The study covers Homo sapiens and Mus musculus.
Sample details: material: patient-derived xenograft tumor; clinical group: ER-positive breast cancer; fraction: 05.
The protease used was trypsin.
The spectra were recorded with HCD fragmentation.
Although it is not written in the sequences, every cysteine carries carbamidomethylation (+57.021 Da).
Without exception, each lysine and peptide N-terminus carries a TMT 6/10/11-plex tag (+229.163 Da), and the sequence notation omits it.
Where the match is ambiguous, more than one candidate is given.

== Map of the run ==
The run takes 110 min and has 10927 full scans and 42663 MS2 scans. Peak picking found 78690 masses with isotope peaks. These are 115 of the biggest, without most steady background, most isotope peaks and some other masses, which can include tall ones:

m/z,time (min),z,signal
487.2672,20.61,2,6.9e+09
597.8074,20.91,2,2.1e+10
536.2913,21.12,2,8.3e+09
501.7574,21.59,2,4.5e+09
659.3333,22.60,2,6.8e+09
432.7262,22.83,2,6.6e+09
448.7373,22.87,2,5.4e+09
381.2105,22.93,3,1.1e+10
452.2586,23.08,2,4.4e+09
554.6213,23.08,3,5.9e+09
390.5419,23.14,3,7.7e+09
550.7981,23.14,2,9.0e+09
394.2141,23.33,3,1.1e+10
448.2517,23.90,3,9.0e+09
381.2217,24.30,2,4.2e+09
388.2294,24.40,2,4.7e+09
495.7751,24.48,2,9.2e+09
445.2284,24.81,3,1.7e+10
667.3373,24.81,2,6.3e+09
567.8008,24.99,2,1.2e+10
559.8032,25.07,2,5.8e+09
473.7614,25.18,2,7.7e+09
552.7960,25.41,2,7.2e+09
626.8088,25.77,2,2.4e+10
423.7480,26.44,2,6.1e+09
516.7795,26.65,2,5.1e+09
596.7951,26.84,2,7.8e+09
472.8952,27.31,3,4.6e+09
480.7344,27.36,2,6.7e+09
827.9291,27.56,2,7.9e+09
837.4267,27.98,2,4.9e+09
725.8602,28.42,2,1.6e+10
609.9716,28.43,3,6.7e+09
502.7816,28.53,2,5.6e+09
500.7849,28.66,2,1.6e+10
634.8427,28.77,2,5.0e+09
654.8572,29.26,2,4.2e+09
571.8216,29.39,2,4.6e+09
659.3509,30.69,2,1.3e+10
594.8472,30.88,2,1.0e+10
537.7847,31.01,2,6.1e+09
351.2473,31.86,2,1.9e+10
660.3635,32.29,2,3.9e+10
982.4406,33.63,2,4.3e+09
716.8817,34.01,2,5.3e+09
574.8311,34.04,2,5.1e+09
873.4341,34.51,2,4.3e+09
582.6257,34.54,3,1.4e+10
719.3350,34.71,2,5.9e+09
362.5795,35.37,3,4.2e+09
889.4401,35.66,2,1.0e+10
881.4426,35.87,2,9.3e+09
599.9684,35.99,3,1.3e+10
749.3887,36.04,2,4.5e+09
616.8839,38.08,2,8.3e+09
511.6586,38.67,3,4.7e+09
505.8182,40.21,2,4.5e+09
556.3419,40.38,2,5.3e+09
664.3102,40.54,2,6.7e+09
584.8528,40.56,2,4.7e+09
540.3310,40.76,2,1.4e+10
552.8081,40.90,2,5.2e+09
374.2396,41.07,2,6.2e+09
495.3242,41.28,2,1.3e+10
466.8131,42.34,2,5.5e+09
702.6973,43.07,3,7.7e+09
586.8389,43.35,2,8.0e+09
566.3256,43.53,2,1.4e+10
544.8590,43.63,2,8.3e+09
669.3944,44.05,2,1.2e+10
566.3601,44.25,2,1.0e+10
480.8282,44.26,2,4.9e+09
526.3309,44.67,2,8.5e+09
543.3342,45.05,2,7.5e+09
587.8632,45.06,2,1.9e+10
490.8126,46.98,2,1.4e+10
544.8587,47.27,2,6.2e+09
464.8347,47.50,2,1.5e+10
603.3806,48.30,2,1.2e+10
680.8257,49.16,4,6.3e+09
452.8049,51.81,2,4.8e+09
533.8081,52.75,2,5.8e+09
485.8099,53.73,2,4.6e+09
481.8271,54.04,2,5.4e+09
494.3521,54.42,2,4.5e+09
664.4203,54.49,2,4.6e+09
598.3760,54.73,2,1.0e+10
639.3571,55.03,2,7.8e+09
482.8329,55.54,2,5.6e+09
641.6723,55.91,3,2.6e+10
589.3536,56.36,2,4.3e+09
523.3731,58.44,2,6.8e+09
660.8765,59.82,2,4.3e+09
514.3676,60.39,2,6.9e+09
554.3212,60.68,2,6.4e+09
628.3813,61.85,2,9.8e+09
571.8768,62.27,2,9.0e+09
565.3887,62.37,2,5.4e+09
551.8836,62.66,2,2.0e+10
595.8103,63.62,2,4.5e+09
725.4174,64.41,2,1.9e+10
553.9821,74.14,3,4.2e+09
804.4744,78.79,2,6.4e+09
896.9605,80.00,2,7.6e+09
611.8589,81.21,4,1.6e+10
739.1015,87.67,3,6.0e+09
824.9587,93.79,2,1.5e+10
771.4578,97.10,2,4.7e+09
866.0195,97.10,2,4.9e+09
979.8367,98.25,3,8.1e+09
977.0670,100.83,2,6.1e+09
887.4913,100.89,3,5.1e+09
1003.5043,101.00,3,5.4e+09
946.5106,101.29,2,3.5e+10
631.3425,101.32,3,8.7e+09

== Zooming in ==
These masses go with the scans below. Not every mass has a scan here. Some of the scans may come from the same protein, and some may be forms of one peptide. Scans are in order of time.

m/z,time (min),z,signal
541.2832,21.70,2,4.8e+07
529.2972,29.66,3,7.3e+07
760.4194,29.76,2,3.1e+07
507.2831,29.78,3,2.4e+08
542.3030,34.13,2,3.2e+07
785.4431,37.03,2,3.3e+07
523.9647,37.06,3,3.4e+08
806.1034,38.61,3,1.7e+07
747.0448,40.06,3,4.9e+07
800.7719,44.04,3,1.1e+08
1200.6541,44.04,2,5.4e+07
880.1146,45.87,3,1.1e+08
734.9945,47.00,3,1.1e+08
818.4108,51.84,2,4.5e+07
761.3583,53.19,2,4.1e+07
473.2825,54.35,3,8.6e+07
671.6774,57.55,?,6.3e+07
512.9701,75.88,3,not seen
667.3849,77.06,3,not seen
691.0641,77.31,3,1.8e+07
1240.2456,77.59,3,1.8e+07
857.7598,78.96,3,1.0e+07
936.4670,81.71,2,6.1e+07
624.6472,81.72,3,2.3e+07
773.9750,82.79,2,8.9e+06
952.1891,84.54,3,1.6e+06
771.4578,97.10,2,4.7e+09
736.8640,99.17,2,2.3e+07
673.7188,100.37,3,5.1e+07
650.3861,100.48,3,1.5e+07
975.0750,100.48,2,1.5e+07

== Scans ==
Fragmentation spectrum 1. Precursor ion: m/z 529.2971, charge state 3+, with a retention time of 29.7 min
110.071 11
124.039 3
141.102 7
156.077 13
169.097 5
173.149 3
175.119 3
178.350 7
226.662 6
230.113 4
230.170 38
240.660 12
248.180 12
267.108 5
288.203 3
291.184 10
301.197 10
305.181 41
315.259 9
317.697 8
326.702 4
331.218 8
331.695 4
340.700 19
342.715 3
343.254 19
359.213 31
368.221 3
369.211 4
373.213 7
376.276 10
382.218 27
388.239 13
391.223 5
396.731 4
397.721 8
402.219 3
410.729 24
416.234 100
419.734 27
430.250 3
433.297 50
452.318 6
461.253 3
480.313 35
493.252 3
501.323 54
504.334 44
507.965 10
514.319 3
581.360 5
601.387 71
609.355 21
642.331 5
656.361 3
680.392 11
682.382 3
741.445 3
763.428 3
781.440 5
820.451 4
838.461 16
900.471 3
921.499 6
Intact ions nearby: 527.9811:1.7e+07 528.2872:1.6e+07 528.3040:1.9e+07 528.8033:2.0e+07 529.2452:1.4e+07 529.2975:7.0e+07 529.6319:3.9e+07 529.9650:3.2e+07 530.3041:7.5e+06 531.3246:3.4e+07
Candidates:
- IHEATGM[Oxidation]PAGK (0.99)
From: Splicing factor 3A subunit 1 (SF3A1, Q15459)
Fragment annotation:
601.387  y4
433.297  y2
504.334  y3
305.181  b3 2+
230.170  intact tag
480.313  b2
419.734  b6 2+
382.218  b5-H2O 2+
410.729  b6-H2O 2+
609.355  b3
343.254  b1
340.700  b4 2+
838.461  b6
240.660  b2 2+
110.071  immonium H
680.392  b4
301.197  y4 2+
376.276  y1
507.965  precursor-CH4SO 3+
315.259  a1
141.102  int PA-CO
452.318  a2
921.499  b7-CH4SO
781.440  b5
391.223  b5 2+
267.108  int HE
581.360  a3
169.097  int PA
820.451  b6-H2O
331.695  b4-H2O 2+
230.113  int ATG
493.252  b7 2+
763.428  b5-H2O
741.445  y6-CH4SO

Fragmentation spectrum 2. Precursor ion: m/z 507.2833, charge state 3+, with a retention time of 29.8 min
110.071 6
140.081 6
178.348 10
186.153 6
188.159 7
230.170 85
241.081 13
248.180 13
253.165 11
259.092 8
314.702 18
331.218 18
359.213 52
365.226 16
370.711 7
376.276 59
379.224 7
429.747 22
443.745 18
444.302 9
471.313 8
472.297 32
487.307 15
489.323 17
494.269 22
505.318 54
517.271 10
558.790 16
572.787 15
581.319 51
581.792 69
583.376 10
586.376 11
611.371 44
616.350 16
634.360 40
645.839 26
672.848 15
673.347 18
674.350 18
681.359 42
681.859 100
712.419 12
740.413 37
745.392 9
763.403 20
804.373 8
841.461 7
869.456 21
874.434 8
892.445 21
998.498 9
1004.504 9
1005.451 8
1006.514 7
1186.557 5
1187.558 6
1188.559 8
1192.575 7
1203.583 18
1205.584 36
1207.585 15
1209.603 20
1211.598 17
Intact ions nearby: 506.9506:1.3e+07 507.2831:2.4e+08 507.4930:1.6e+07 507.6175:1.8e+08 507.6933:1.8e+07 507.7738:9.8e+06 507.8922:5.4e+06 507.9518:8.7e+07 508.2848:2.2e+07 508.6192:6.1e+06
Candidates:
- ELREEEEK (0.99)
From: Zinc finger matrin-type protein 2 (ZMAT2, Q96NC0)
Fragment annotation:
230.170  intact tag
376.276  y1
505.318  y2
359.213  b1
581.319  y7 2+
611.371  b3-NH3
634.360  y3
740.413  b4-NH3
472.297  b2
892.445  y5
869.456  b5-NH3
763.403  y4
314.702  b3 2+
443.745  b5 2+
331.218  a1
616.350  y3-H2O
572.787  b7 2+
487.307  y2-H2O
241.081  int EE-H2O
253.165  y2 2+
998.498  b6-NH3
444.302  a2
745.392  y4-H2O
874.434  y5-H2O
259.092  int EE
370.711  b4-NH3 2+
379.224  b4 2+

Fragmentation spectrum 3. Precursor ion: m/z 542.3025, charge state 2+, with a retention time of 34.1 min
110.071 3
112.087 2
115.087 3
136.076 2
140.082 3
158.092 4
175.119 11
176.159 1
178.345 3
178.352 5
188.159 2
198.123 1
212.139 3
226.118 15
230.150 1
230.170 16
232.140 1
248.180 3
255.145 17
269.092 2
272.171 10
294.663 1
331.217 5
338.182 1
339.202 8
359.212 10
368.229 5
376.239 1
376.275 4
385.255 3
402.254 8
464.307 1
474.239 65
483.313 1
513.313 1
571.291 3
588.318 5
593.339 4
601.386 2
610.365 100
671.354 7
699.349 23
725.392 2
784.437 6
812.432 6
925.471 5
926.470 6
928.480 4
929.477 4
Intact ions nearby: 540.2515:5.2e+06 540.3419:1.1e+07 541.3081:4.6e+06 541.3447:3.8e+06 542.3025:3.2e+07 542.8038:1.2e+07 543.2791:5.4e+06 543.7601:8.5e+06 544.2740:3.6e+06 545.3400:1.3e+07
Candidates:
- EDPQLPR (0.99)
From: Stromal membrane-associated protein 2 (SMAP2, Q8WU79)
Fragment annotation:
610.365  y5
474.239  b2
699.349  b4
255.145  y2-NH3
230.170  intact tag
226.118  int PQ
175.119  y1
359.212  b1
272.171  y2
339.202  int PQL
671.354  a4
784.437  a5
812.432  b5
331.217  a1
368.229  y3-NH3
158.092  y1-NH3
593.339  y5-NH3
571.291  b3
385.255  y3
112.087  immonium R-NH3
725.392  y6
198.123  int PQ-CO
513.313  y4

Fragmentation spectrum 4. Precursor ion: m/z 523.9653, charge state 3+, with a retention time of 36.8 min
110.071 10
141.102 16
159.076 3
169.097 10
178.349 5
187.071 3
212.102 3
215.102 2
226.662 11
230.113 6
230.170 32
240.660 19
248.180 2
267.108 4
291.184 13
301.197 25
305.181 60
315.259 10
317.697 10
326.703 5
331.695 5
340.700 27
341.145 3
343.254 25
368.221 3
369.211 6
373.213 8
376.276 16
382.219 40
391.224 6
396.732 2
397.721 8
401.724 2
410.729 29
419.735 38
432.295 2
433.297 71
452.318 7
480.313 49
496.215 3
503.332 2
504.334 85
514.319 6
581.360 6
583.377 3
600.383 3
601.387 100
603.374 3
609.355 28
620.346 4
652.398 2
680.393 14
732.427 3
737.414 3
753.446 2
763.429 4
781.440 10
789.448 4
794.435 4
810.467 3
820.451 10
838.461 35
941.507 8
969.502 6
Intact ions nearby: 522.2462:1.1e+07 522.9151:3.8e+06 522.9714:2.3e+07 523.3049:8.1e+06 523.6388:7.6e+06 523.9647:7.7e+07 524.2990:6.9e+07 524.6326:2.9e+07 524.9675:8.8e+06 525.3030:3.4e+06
Relative to scan 1, the neutral mass is about 16.00 Da lighter. Recurring here: that scan's b5 2+, b6, b6 2+, y1, y2, y3, y4 and y4 2+.
Candidates:
- IHEATGMPAGK (0.99)
From: Splicing factor 3A subunit 1 (SF3A1, Q15459)
Fragment annotation:
601.387  y4
504.334  y3
433.297  y2
305.181  b3 2+
480.313  b2
382.219  b5-H2O 2+
419.735  b6 2+
838.461  b6
230.170  intact tag
410.729  b6-H2O 2+
609.355  b3
340.700  b4 2+
343.254  b1
301.197  y4 2+
240.660  b2 2+
141.102  int PA-CO
376.276  y1
680.393  b4
110.071  immonium H
781.440  b5
820.451  b6-H2O
169.097  int PA
315.259  a1
941.507  a7
452.318  a2
391.224  b5 2+
581.360  a3
230.113  int ATG
969.502  b7
331.695  b4-H2O 2+
763.429  b5-H2O
267.108  int HE
789.448  y6
810.467  a6
212.102  int ATG-H2O
583.377  y4-H2O
159.076  int TG
732.427  y5
652.398  a4
753.446  a5

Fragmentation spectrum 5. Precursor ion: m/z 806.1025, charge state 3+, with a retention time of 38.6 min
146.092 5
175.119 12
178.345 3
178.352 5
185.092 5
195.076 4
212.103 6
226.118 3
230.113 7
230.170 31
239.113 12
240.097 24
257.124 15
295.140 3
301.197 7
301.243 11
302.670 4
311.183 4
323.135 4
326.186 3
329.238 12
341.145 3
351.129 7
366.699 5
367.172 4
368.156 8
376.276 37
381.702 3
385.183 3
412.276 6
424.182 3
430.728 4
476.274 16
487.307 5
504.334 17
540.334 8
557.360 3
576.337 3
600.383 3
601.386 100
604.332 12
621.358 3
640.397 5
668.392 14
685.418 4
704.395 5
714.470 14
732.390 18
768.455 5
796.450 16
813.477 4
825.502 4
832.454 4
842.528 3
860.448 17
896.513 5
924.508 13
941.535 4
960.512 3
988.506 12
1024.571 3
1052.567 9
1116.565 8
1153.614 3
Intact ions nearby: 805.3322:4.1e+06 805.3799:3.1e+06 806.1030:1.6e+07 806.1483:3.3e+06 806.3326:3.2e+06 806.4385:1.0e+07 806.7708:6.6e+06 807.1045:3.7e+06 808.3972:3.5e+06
Candidates:
- VM[Oxidation]QQQQQTTQQQLPQK (0.99)
From: Splicing factor 3A subunit 1 (SF3A1, Q15459)
Fragment annotation:
601.386  y3
376.276  y1
230.170  intact tag
732.390  b4
504.334  y2
860.448  b5
796.450  b5-CH4SO
476.274  b2
257.124  int QQ
714.470  y4
668.392  b4-CH4SO
924.508  b6-CH4SO
604.332  b3
988.506  b6
329.238  b1
301.243  a1
1052.567  b7-CH4SO
540.334  b3-CH4SO
1116.565  b7
301.197  y3 2+
230.113  int QT
212.103  int QT-H2O
412.276  b2-CH4SO
487.307  y2-NH3
704.395  a4
832.454  a5
825.502  y5-NH3
385.183  int QQQ
1153.614  b8-CH4SO
226.118  int PQ
576.337  a3
842.528  y5
960.512  a6

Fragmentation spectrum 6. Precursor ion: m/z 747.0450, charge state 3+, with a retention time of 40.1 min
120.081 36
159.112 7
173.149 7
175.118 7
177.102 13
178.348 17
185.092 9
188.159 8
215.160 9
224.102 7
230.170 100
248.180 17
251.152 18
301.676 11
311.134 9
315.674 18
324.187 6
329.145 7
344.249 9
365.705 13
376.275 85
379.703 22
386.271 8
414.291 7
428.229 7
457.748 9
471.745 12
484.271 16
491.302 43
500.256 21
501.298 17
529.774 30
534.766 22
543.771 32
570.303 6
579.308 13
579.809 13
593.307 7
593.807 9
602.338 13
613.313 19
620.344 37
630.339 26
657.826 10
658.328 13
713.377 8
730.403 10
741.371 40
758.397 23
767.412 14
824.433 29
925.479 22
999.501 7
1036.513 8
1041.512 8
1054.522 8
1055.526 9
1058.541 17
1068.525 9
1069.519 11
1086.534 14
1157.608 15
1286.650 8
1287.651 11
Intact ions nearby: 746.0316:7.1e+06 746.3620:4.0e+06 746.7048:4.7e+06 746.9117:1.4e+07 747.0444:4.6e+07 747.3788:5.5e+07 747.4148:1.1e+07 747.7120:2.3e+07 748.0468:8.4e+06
Candidates:
- RDEQPSGSVETGFEDK (0.99)
From: Poly(A) RNA polymerase, mitochondrial (MTPAP, Q9NVV4)
Fragment annotation:
230.170  intact tag
376.275  y1
491.302  y2
741.371  y12 2+
620.344  y3
120.081  immonium F
543.771  b8 2+
824.433  y5
630.339  b3
758.397  b4
534.766  b8-H2O 2+
925.479  y6
379.703  b4 2+
500.256  b7 2+
613.313  b3-NH3
251.152  b2 2+
315.674  b3 2+
501.298  b2
1058.541  a8
484.271  b2-NH3
1086.534  b8
767.412  y4
658.328  b10 2+ isotope
471.745  b6 2+
1069.519  b8-H2O isotope
730.403  a4
657.826  b10 2+
185.092  int PS
1055.526  y7 isotope
1068.525  b8-H2O
593.807  b9 2+ isotope
1036.513  y7-H2O
1054.522  y7
386.271  b1
428.229  b5 2+
593.307  b9 2+
999.501  b7
329.145  int PSGS

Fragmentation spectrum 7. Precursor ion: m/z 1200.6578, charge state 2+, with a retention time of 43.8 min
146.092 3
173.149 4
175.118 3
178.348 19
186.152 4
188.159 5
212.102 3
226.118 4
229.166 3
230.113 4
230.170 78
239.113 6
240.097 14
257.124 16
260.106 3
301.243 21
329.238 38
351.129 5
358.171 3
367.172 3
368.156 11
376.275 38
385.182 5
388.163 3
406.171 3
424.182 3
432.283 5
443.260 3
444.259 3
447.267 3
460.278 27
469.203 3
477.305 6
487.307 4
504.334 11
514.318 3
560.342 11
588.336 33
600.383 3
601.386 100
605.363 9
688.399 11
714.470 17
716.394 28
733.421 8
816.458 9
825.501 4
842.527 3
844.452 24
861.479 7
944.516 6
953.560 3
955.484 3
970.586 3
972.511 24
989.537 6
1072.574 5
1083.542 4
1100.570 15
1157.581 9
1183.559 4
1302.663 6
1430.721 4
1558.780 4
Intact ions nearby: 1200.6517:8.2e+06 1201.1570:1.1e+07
Compared with scan 5, the neutral mass is about 15.98 Da lighter. Shared peaks include scan 5's b1, y1, y2, y3, y4 and y5. Moved by the same mass: that scan's b2 to 460.278, b3 to 588.336, b4 to 716.394, b5 to 844.452, b6 to 972.511.
Candidates:
- VMQQQQQTTQQQLPQK (0.99)
From: Splicing factor 3A subunit 1 (SF3A1, Q15459)
Fragment annotation:
601.386  y3
230.170  intact tag
376.275  y1
329.238  b1
588.336  b3
716.394  b4
460.278  b2
972.511  b6
844.452  b5
301.243  a1
714.470  y4
257.124  int QQ
1100.570  b7
504.334  y2
688.399  a4
560.342  a3
816.458  a5
944.516  a6
1302.663  b9
385.182  int QQQ
1072.574  a7
432.283  a2
226.118  int PQ
230.113  int QT
825.501  y5-NH3
1430.721  b10
1558.780  b11
1083.542  b7-NH3
487.307  y2-NH3
970.586  y6
388.163  int MQQ
955.484  b6-NH3
260.106  int MQ
953.560  y6-NH3
212.102  int QT-H2O
358.171  int QQT
842.527  y5

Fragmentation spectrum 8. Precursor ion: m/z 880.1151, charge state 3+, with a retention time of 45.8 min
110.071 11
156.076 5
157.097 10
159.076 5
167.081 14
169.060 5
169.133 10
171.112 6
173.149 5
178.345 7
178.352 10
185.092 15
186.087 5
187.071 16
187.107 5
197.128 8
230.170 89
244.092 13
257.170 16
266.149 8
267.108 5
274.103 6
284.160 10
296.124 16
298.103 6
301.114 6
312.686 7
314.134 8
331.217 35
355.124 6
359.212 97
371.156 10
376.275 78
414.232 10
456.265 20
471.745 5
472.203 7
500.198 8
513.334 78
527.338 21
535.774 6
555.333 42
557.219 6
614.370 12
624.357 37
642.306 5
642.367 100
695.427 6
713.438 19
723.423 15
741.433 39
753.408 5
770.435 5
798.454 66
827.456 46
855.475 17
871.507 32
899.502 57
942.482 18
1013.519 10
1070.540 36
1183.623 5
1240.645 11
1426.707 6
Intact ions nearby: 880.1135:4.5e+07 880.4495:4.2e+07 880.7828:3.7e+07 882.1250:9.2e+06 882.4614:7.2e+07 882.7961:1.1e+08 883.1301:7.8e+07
Candidates:
- EPVSVGTPSEGEGLGADGQEHK (0.98)
From: SURP and G-patch domain-containing protein 2 (SUGP2, Q8IX01)
Fragment annotation:
642.367  b4
359.212  b1
230.170  intact tag
376.275  y1
513.334  y2
798.454  b6
899.502  b7
827.456  y5
555.333  b3
741.433  b5
624.357  b4-H2O
1070.540  y8
331.217  a1
871.507  a7
527.338  a3
456.265  b2
713.438  a5
942.482  y6
296.124  int PSE-H2O
187.071  int EG
257.170  y2 2+
185.092  int PS
723.423  b5-H2O
167.081  int PS-H2O
244.092  int GEG
614.370  a4
110.071  immonium H
1240.645  y10
371.156  int PSEG
157.097  int VG
284.160  int PVS
1013.519  y7
169.133  int PV-CO
414.232  y5 2+
314.134  int PSE
197.128  int PV
500.198  int PSEGE
266.149  int PVS-H2O
312.686  y3-H2O 2+
535.774  y8 2+
301.114  int DGQ
274.103  int SEG
557.219  int PSEGEG
1426.707  y12
171.112  int GL
1183.623  y9
169.060  int EG-H2O
471.745  y6 2+
267.108  int EH
753.408  y4-NH3
159.076  int GT
187.107  int VS
186.087  int GQ
770.435  y4

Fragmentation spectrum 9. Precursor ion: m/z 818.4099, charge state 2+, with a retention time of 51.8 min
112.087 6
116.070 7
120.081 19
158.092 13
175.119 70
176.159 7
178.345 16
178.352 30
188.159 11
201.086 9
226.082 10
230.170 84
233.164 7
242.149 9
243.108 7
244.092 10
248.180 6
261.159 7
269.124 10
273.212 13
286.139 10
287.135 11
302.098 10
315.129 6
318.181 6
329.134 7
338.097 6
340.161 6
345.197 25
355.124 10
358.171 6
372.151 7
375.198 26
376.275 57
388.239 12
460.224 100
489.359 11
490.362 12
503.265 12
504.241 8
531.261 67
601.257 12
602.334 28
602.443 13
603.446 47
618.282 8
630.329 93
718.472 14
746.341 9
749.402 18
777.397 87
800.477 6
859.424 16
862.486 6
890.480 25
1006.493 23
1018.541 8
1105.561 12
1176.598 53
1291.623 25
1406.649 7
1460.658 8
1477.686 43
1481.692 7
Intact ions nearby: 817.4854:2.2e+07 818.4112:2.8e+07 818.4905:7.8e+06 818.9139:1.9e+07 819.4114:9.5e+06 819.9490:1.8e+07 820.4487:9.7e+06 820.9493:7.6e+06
Candidates:
- DDAVFLQNEAER (0.99)
From: Protein 4.2 (Epb42, P49222, Mus musculus)
Fragment annotation:
460.224  b2
630.329  b4
777.397  b5
230.170  intact tag
175.119  y1
531.261  b3
1176.598  y10
602.334  a4
375.198  y3
1291.623  y11
345.197  b1
890.480  b6
1006.493  y8
120.081  immonium F
749.402  a5
859.424  y7
158.092  y1-NH3
503.265  a3
1105.561  y9
601.257  y5-NH3
287.135  y2-NH3
286.139  int DAV
226.082  int NE-H2O
244.092  int NE
201.086  int EA
242.149  int LQ
746.341  y6
1018.541  b7
618.282  y5
504.241  y4
233.164  int FL-CO
372.151  int QNE
261.159  int FL
243.108  int QN
315.129  int NEA
862.486  a6
112.087  immonium R-NH3
318.181  int AVF
358.171  y3-NH3

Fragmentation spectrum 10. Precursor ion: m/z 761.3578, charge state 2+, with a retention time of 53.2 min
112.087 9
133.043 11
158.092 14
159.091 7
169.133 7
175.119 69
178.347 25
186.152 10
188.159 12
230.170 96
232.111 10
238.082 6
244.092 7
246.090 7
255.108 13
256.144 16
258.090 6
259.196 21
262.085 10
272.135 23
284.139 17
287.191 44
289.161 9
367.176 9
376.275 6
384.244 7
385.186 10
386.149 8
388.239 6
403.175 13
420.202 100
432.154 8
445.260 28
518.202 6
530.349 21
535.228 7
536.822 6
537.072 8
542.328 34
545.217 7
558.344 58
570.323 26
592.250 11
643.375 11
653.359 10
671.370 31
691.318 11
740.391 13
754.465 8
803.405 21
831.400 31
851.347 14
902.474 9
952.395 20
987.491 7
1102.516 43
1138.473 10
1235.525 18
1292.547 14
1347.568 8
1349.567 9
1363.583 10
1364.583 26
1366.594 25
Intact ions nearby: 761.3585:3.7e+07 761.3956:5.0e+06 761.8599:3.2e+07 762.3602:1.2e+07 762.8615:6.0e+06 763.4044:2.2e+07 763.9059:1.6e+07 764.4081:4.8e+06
Candidates:
- GPWTCVGDMNR (0.99)
From: Deoxyribonuclease-2-alpha (DNASE2, O00115)
Fragment annotation:
420.202  y3
230.170  intact tag
175.119  y1
287.191  b1
1102.516  b8
542.328  a3
831.400  b5
671.370  b4
570.323  b3
272.135  y2-NH3
259.196  a1
803.405  a5
952.395  y8
1235.525  y10
284.139  int PW
256.144  int PW-CO
158.092  y1-NH3
851.347  y7
403.175  y3-NH3
133.043  immonium C(cam)
643.375  a4
691.318  y6
592.250  y5
653.359  b4-H2O
1138.473  y9
262.085  int TC
385.186  int PWT
367.176  int PWT-H2O
289.161  y2
112.087  immonium R-NH3
432.154  int CVGD
159.091  immonium W
535.228  y4
384.244  b2
246.090  int MN
545.217  int PWTC
987.491  b7
518.202  y4-NH3

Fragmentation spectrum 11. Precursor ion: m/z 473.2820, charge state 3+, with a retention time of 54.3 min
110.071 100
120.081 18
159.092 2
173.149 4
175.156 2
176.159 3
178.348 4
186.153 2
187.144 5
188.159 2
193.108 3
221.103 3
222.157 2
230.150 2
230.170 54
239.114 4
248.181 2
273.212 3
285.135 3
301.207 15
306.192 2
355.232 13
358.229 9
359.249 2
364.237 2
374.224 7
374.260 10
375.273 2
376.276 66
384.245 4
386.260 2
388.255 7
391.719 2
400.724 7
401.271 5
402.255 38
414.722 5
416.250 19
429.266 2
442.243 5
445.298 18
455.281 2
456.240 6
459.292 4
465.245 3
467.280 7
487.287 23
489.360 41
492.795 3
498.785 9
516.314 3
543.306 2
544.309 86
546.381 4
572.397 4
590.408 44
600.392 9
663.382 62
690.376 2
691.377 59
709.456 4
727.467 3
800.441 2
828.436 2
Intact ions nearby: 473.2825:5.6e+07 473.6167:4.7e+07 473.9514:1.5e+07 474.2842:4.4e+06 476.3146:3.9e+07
Candidates:
- WAGFHTIK (0.99)
From: SURP and G-patch domain-containing protein 2 (SUGP2, Q8IX01)
Fragment annotation:
110.071  immonium H
544.309  b3
376.276  y1
663.382  a4
691.377  b4
230.170  intact tag
590.408  y3
489.360  y2
487.287  b2
416.250  b1
120.081  immonium F
355.232  y4-H2O 2+
467.280  precursor-H2O 3+
388.255  a1
456.240  b6-H2O 2+
414.722  b5 2+
709.456  y4-H2O
572.397  y3-H2O
239.114  int HT
459.292  a2
285.135  int FH
465.245  b6 2+
727.467  y4
516.314  a3
221.103  int HT-H2O
492.795  y7-H2O 2+
364.237  y4 2+
800.441  a5
159.092  immonium W
359.249  y1-NH3
828.436  b5

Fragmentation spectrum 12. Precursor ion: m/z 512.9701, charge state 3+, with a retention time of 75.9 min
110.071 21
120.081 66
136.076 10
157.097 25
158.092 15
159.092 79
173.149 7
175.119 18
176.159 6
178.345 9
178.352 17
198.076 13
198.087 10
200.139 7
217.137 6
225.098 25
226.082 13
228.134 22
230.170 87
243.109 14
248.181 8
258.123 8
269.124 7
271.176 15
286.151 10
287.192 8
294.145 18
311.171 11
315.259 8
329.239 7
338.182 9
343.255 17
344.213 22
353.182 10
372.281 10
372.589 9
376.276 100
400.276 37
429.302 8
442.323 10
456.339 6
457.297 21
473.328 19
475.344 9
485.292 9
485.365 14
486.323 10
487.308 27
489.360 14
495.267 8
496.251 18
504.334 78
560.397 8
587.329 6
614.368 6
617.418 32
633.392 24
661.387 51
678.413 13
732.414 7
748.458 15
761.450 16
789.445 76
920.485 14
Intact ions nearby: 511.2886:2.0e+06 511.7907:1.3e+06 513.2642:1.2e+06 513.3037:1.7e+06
Candidates:
- NLGFQMLQK (0.99)
From: SURP and G-patch domain-containing protein 2 (SUGP2, Q8IX01)
Fragment annotation:
376.276  y1
230.170  intact tag
504.334  y2
789.445  b5
120.081  immonium F
661.387  b4
617.418  y3
487.308  y2-NH3
633.392  a4
344.213  b1
457.297  b2
761.450  a5
748.458  y4
920.485  b6
486.323  a3
429.302  a2

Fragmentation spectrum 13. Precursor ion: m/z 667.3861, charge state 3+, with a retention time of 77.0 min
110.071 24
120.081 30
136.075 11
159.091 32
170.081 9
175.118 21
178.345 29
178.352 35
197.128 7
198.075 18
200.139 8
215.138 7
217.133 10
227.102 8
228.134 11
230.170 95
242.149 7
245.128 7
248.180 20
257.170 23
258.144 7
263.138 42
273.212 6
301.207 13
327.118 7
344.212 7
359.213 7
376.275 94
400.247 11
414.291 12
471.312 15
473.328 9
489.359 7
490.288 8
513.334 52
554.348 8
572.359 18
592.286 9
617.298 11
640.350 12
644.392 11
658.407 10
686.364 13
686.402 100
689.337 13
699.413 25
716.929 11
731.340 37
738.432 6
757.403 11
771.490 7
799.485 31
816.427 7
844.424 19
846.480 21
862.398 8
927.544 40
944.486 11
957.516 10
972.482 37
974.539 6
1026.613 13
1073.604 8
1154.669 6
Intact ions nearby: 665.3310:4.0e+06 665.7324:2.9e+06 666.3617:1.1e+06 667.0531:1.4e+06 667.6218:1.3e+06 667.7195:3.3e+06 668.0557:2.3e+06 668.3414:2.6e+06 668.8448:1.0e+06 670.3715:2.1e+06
Candidates:
- ALGTNLQVQFWHK (0.99)
From: Deoxyribonuclease-2-alpha (DNASE2, O00115)
Fragment annotation:
686.402  b5
230.170  intact tag
376.275  y1
513.334  y2
927.544  b7
159.091  immonium W
799.485  b6
120.081  immonium F
699.413  y3
110.071  immonium H
257.170  y2 2+
846.480  y4
572.359  b4
471.312  b3
1026.613  b8
301.207  b1
414.291  b2
228.134  int NL
658.407  a5
957.516  y5-NH3
554.348  b4-H2O
1073.604  y6
200.139  int NL-CO
242.149  int LQ
771.490  a6
273.212  a1
974.539  y5
1154.669  b9

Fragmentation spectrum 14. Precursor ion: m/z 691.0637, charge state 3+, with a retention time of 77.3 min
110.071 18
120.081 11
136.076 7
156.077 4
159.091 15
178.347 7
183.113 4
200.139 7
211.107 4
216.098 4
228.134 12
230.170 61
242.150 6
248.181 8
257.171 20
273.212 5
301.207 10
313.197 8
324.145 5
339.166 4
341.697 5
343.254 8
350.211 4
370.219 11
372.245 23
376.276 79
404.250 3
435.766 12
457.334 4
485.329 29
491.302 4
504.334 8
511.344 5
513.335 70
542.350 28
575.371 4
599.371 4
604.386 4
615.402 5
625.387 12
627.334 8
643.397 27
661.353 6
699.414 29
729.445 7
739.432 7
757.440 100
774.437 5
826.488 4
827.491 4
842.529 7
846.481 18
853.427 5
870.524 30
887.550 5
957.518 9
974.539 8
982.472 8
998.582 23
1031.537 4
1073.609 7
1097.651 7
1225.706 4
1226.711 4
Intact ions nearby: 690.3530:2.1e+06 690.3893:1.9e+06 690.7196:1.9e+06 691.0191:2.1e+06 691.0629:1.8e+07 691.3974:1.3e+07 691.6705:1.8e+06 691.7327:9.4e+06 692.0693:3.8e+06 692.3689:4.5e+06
Against scan 13, this peptide measures about 71.03 Da heavier. Recurring here: scan 13's b1, y1, y2, y2 2+, y3, y4, y5 and y6. Moved by the same mass: scan 13's b2 to 485.329 (b3 here), b3 to 542.350 (b4 here), b4 to 643.397 (b5 here), b5 to 757.440 (b6 here), b6 to 870.524 (b7 here).
Candidates:
- AALGTNLQVQFWHK (0.99)
From: Deoxyribonuclease-2-alpha (DNASE2, O00115)
Fragment annotation:
757.440  b6
376.276  y1
513.335  y2
230.170  intact tag
870.524  b7
699.414  y3
485.329  b3
542.350  b4
643.397  b5
372.245  b2
998.582  b8
257.171  y2 2+
110.071  immonium H
846.481  y4
159.091  immonium W
625.387  b5-H2O
228.134  int NL
120.081  immonium F
301.207  b1
957.518  y5-NH3
974.539  y5
200.139  int NL-CO
729.445  a6
1097.651  b9
842.529  a7
739.432  b6-H2O
1073.609  y6
242.150  int LQ
324.145  int WH
615.402  a5
273.212  a1
341.697  y3-NH3 2+
350.211  y3 2+
1226.711  b10 isotope
1225.706  b10
457.334  a3
216.098  int TN

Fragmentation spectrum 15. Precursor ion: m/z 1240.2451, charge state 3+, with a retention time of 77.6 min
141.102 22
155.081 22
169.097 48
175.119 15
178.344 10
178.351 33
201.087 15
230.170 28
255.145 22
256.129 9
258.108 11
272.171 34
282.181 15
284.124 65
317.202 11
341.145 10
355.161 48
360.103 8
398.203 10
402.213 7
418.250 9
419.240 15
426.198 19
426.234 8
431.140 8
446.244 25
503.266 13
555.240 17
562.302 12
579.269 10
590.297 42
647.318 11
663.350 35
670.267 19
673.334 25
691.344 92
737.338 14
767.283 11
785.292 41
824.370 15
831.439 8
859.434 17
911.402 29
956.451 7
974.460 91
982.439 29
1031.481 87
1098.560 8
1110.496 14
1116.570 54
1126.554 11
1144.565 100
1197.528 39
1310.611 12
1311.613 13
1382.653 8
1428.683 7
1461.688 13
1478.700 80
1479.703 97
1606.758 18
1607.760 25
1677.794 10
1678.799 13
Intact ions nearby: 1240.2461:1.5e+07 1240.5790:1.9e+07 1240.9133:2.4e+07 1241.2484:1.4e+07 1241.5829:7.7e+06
Candidates:
- SEGSTPADGLPGEAAEDDLAGAPALSQASSGTCFPR (0.99)
From: SURP and G-patch domain-containing protein 2 (SUGP2, Q8IX01)
Fragment annotation:
1144.565  b10
1479.703  y14 isotope
691.344  b5
974.460  b8
1031.481  b9
1478.700  y14
284.124  int PAD
1116.570  a10
169.097  int PA
355.161  int PGEA
590.297  b4
1197.528  y11
663.350  a5
272.171  y2
911.402  y8
982.439  y9
230.170  intact tag
446.244  b2
1607.760  y16 isotope
673.334  b5-H2O
155.081  int PG
255.145  y2-NH3
141.102  int PA-CO
426.198  int PGEAA
1606.758  y16
555.240  int PGEAAE
859.434  b7
175.119  y1
282.181  int PAL
824.370  y7
201.087  int EA
419.240  y3
737.338  y6
1110.496  y10
1311.613  y12 isotope
1461.688  y14-NH3
1678.799  y17 isotope
503.266  b3
562.302  a4
1310.611  y12
317.202  b1
258.108  int GEA
1126.554  b10-H2O
579.269  y4
1677.794  y17
341.145  int PADG
418.250  a2
431.140  int AEDD
831.439  a7
360.103  int EDD
956.451  b8-H2O
402.213  y3-NH3

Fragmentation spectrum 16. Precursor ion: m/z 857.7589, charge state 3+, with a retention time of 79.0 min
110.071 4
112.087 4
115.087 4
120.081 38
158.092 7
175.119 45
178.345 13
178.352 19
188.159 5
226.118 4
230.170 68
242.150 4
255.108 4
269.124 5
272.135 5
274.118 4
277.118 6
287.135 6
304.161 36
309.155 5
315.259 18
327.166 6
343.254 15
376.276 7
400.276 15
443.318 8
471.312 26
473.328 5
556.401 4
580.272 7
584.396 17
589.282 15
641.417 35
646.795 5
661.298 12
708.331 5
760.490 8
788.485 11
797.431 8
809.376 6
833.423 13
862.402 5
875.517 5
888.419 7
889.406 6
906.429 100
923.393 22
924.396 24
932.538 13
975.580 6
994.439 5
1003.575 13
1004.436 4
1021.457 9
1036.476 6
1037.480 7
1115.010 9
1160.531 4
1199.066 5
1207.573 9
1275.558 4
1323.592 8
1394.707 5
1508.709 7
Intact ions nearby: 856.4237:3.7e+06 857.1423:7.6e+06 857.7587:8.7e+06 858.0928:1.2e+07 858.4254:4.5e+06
Candidates:
- IGALGFSGAFEDRDPTQFEER (0.99)
From: Tyrosine-protein kinase JAK2 (JAK2, O60674)
Fragment annotation:
906.429  y7
230.170  intact tag
175.119  y1
120.081  immonium F
304.161  y2
641.417  b5
471.312  b3
315.259  a1
584.396  b4
589.282  y9 2+
400.276  b2
343.254  b1
932.538  b8
833.423  b14 2+
1003.575  b9
788.485  b6
1115.010  y20 2+
1021.457  y8
443.318  a3
760.490  a6
158.092  y1-NH3
580.272  y4
888.419  y7-H2O
809.376  y6
889.406  y7-NH3
287.135  y2-NH3
277.118  int FE
975.580  a9
327.166  int PTQ
309.155  int PTQ-H2O
272.135  int DR
1394.707  b12
994.439  y17 2+
875.517  b7
708.331  y5
646.795  y10 2+
242.150  int GAL
112.087  immonium R-NH3
556.401  a4
1160.531  y9-NH3
1275.558  y10-NH3
1004.436  y8-NH3

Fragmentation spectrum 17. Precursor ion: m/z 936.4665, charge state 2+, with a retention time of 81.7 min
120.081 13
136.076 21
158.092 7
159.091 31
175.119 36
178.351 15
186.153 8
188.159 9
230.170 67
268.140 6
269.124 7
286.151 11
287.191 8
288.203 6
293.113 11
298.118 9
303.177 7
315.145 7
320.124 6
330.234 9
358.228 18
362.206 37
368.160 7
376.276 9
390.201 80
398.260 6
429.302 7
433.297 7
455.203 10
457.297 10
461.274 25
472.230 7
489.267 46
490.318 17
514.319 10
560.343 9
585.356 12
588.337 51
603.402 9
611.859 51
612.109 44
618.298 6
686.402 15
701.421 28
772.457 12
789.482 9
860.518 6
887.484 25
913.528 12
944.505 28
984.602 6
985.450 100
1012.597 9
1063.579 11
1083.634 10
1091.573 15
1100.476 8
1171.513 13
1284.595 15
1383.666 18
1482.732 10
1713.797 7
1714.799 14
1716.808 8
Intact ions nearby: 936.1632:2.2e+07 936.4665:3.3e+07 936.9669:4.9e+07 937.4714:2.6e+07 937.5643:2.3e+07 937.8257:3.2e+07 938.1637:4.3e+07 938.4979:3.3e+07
Candidates:
- CVVLADGFYEWQR (0.99)
From: Abasic site processing protein HMCES (HMCES, Q96FZ2)
Fragment annotation:
985.450  y7
390.201  b1
230.170  intact tag
588.337  b3
489.267  b2
362.206  a1
175.119  y1
159.091  immonium W
944.505  b7
701.421  b4
461.274  a2
887.484  b6
136.076  immonium Y
1383.666  b10
1091.573  b8
1284.595  y10
1171.513  y9
120.081  immonium F
772.457  b5
286.151  y2-NH3
1063.579  a8
293.113  int YE
1482.732  y12
560.343  a3
1100.476  y8
368.160  int GFY
303.177  y2
315.145  int WQ
472.230  y3-NH3
158.092  y1-NH3
618.298  y4
320.124  int DGF

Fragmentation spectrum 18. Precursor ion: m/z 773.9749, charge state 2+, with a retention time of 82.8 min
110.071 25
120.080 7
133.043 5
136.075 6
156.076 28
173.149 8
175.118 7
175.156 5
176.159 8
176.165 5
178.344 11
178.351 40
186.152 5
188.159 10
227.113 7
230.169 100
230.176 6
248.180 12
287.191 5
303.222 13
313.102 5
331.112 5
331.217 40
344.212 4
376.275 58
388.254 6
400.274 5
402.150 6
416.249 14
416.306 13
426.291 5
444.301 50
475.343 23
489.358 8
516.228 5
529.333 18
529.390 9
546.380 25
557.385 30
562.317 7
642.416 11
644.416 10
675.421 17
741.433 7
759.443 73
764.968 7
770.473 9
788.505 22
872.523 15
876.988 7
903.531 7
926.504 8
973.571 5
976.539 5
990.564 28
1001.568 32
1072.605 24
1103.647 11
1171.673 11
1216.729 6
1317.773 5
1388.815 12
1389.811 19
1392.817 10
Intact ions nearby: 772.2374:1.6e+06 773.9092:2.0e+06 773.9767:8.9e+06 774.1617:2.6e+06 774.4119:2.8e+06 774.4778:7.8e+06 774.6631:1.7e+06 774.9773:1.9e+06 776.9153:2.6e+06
Candidates:
- TLISDIEAVK (0.99)
From: Tetraspanin-14 (TSPAN14, Q8NG11)
Fragment annotation:
230.169  intact tag
759.443  b5
376.275  y1
444.301  b2
331.217  b1
1001.568  b7
557.385  b3
990.564  y7
546.380  y3
1072.605  b8
475.343  y2
788.505  y5
675.421  y4
872.523  b6
416.306  a2
303.222  a1
1103.647  y8
1171.673  b9
644.416  b4
529.390  a3
741.433  b5-H2O
764.968  precursor-H2O 2+
903.531  y6
1216.729  y9
426.291  b2-H2O
973.571  a7

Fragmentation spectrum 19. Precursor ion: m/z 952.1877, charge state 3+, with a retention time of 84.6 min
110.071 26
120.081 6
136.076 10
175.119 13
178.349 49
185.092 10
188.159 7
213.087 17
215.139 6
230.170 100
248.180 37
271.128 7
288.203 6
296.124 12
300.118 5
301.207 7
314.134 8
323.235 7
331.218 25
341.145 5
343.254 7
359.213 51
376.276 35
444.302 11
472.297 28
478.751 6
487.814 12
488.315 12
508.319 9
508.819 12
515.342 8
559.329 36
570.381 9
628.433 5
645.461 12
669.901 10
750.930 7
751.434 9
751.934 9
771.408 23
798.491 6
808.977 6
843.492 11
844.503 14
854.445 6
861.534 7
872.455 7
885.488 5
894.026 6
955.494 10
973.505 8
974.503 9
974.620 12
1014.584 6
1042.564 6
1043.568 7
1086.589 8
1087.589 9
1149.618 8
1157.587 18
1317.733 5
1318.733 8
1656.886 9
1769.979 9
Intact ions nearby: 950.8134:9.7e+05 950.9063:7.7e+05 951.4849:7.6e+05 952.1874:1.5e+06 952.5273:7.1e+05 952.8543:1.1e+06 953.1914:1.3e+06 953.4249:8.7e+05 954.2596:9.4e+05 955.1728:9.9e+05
Candidates:
- EISPDTTLLD[Dehydrated]LQNNDISELRK (0.80)
From: Biglycan (BGN, P21810), if the peptide is right
Fragment annotation:
230.170  intact tag
359.213  b1
559.329  b3
376.276  y1
472.297  b2
331.218  a1
771.408  b5
844.503  y5-NH3
296.124  int PDT-H2O
974.620  y6
488.315  y6 2+ isotope
645.461  y3
487.814  y6 2+
444.302  a2
955.494  b7-H2O
1087.589  b8 isotope
974.503  b7 isotope
973.505  b7
1086.589  b8
1318.733  y9 isotope
314.134  int PDT
872.455  b6
861.534  y5
323.235  y3 2+
854.445  b6-H2O
628.433  y3-NH3
1317.733  y9
300.118  int SPD

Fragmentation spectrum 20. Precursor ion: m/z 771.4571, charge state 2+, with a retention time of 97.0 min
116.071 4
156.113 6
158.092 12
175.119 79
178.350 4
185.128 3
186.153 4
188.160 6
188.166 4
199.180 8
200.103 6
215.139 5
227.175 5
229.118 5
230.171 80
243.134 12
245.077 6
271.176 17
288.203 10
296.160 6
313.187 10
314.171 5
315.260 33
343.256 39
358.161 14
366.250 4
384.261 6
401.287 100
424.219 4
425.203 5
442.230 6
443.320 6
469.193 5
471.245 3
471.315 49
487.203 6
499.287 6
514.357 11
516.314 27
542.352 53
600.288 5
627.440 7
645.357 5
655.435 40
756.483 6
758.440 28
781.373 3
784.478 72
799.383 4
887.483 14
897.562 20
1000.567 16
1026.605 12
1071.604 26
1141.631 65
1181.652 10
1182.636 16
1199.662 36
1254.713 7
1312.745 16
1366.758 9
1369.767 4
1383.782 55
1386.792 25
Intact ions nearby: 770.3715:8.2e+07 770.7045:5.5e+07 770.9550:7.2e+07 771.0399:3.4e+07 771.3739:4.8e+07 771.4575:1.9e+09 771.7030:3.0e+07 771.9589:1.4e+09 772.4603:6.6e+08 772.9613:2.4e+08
Candidates:
- IQAIELEDLLR (0.99)
From: Biglycan (BGN, P21810)
Fragment annotation:
401.287  y3
230.171  intact tag
175.119  y1
784.478  b5
1141.631  b8
542.352  b3
471.315  b2
655.435  b4
343.256  b1
1199.662  y10
315.260  a1
758.440  y6
516.314  y4
1071.604  y9
897.562  b6
271.176  y2-NH3
1182.636  y10-NH3
1000.567  y8
358.161  int LED
887.483  y7
1026.605  b7
158.092  y1-NH3
243.134  int IE
514.357  a3
313.187  int QAI
1181.652  y10-H2O
288.203  y2
199.180  int LL-CO
1254.713  b9
627.440  a4
499.287  y4-NH3
756.483  a5
200.103  int QA
384.261  y3-NH3
487.203  int ELED
296.160  int AIE-H2O
245.077  int ED
442.230  int QAIE
443.320  a2
314.171  int AIE
227.175  int LL
645.357  y5
229.118  int DL
215.139  int IE-CO
471.245  int LEDL
185.128  int AI

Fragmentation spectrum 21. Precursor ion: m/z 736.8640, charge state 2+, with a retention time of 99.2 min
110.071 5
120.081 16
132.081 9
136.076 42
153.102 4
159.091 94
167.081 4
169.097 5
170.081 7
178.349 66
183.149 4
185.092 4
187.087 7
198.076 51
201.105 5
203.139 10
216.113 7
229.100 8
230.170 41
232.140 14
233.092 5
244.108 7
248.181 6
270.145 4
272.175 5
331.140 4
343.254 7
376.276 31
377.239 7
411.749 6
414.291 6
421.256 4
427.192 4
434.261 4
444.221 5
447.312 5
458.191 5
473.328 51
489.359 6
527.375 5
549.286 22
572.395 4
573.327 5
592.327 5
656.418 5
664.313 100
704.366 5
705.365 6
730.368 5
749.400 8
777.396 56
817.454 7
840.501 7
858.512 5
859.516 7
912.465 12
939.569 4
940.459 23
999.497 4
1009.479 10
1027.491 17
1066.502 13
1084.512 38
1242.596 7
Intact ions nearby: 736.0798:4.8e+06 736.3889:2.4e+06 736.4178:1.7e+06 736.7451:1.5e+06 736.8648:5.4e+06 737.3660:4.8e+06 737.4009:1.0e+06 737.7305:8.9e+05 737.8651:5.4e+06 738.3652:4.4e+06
Candidates:
- FGDDLYSGWLA (0.99)
From: Deoxyribonuclease-2-alpha (DNASE2, O00115)
Fragment annotation:
664.313  b4
159.091  immonium W
777.396  b5
136.076  immonium Y
230.170  intact tag
1084.512  b8
940.459  b6
549.286  b3
1027.491  b7
120.081  immonium F
1066.502  b8-H2O
912.465  a6
203.139  y2
1009.479  b7-H2O
749.400  a5
216.113  int GW-CO
377.239  b1
244.108  int GW
444.221  int SGWL
434.261  b2
999.497  a7
331.140  int SGW

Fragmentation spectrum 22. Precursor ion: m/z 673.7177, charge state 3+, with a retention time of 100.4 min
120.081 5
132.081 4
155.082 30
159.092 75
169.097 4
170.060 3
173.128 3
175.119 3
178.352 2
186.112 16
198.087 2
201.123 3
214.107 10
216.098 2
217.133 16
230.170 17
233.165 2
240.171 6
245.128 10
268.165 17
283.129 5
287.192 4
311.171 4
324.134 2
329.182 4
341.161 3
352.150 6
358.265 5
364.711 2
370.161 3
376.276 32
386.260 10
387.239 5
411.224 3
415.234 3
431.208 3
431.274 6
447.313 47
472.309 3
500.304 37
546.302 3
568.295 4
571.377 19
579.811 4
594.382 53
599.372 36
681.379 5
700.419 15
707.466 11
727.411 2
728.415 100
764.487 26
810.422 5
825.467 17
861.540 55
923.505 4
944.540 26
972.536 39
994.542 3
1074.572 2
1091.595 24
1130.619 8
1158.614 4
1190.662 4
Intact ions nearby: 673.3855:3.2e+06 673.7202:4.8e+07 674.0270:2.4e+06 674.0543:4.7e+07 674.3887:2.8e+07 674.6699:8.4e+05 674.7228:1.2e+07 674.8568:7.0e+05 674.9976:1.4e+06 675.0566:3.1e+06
Candidates:
- GVNVEPFWPGLFAK (0.99)
From: Large ribosomal subunit protein P1 (RPLP1, P05386)
Fragment annotation:
728.415  b5
159.092  immonium W
861.540  y6
594.382  y3
447.313  y2
972.536  b7
500.304  b3
599.372  b4
376.276  y1
155.082  int PG
944.540  a7
764.487  y5
571.377  a4
268.165  int PGL
230.170  intact tag
825.467  b6
217.133  int PF-CO
700.419  a5
707.466  y4
386.260  b2
245.128  int PF
1130.619  a8
431.274  y6 2+
120.081  immonium F
358.265  a2
287.192  b1
1158.614  b8
341.161  int WPG
431.208  int PFW
472.309  a3
415.234  int PGLF

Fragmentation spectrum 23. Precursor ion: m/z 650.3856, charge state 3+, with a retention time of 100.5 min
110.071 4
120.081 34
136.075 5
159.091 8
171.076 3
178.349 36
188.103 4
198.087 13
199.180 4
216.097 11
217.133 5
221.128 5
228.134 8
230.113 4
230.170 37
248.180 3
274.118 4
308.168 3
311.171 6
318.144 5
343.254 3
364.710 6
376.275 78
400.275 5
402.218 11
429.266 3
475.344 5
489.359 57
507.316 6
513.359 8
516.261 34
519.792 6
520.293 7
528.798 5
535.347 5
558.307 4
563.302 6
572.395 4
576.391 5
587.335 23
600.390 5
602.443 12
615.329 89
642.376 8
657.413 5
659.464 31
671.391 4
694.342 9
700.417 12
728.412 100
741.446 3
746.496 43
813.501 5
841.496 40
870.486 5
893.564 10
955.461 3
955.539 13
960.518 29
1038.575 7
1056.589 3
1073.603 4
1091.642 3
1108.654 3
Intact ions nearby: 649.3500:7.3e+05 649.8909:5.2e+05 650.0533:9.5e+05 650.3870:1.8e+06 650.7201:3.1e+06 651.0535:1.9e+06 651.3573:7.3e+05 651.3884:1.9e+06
Candidates:
- GDNVLINTFSGLLK (0.99)
From: Mitogen-activated protein kinase kinase kinase 6 (MAP3K6, O95382)
Fragment annotation:
728.412  b5
615.329  b4
376.275  y1
489.359  y2
746.496  y5
841.496  b6
230.170  intact tag
120.081  immonium F
516.261  b3
659.464  y4
587.335  a4
955.539  b7
198.087  int NT-H2O
700.417  a5
602.443  y3
402.218  b2
216.097  int NT
893.564  y6
228.134  int IN
1038.575  b8-H2O
813.501  a6
188.103  int NT-CO
1108.654  y8
1056.589  b8

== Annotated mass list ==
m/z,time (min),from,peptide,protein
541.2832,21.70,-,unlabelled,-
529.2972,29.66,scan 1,IHEATGM[Oxidation]PAGK,SF3A1
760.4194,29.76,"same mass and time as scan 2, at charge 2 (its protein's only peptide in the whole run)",ELREEEEK,ZMAT2 (rests on one peptide)
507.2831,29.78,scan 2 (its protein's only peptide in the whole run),ELREEEEK,ZMAT2 (rests on one peptide)
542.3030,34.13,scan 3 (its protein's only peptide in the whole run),EDPQLPR,SMAP2 (rests on one peptide)
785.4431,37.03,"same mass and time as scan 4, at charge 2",IHEATGMPAGK,SF3A1
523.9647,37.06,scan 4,IHEATGMPAGK,SF3A1
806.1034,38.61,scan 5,VM[Oxidation]QQQQQTTQQQLPQK,SF3A1
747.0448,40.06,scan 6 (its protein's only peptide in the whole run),RDEQPSGSVETGFEDK,MTPAP (rests on one peptide)
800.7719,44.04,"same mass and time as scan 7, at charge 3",VMQQQQQTTQQQLPQK,SF3A1
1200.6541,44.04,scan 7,VMQQQQQTTQQQLPQK,SF3A1
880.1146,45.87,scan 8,EPVSVGTPSEGEGLGADGQEHK,SUGP2
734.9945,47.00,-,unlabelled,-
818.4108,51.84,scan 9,DDAVFLQNEAER,Epb42
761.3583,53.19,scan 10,GPWTCVGDMNR,DNASE2
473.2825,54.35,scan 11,WAGFHTIK,SUGP2
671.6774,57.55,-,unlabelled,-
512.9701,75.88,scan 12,NLGFQMLQK,SUGP2
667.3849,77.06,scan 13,ALGTNLQVQFWHK,DNASE2
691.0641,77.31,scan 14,AALGTNLQVQFWHK,DNASE2
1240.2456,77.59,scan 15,SEGSTPADGLPGEAAEDDLAGAPALSQASSGTCFPR,SUGP2
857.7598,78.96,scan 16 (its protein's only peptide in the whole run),IGALGFSGAFEDRDPTQFEER,JAK2 (rests on one peptide)
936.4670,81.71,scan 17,CVVLADGFYEWQR,HMCES
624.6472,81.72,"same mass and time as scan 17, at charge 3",CVVLADGFYEWQR,HMCES
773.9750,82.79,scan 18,TLISDIEAVK,TSPAN14
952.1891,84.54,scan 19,EISPDTTLLD[Dehydrated]LQNNDISELRK (uncertain),"BGN, if the peptide is right"
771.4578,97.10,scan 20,IQAIELEDLLR,BGN
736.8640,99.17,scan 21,FGDDLYSGWLA,DNASE2
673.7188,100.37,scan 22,GVNVEPFWPGLFAK,RPLP1
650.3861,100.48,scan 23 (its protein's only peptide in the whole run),GDNVLINTFSGLLK,MAP3K6 (rests on one peptide)
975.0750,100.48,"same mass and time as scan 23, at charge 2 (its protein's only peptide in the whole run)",GDNVLINTFSGLLK,MAP3K6 (rests on one peptide)

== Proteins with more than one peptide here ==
- Scans 1, 4, 5 and 7: 2 peptides of Splicing factor 3A subunit 1 (SF3A1, Q15459). These scans cover residues 116-131 and 744-754 of its 793 residues.
- Scans 8, 11, 12 and 15: 4 peptides of SURP and G-patch domain-containing protein 2 (SUGP2, Q8IX01). These scans cover residues 335-342, 915-950, 1013-1021 and 1039-1060 of its 1082 residues.
- Scans 10, 13, 14 and 21: 4 peptides of Deoxyribonuclease-2-alpha (DNASE2, O00115). These scans cover residues 234-258 and 304-314 of its 360 residues.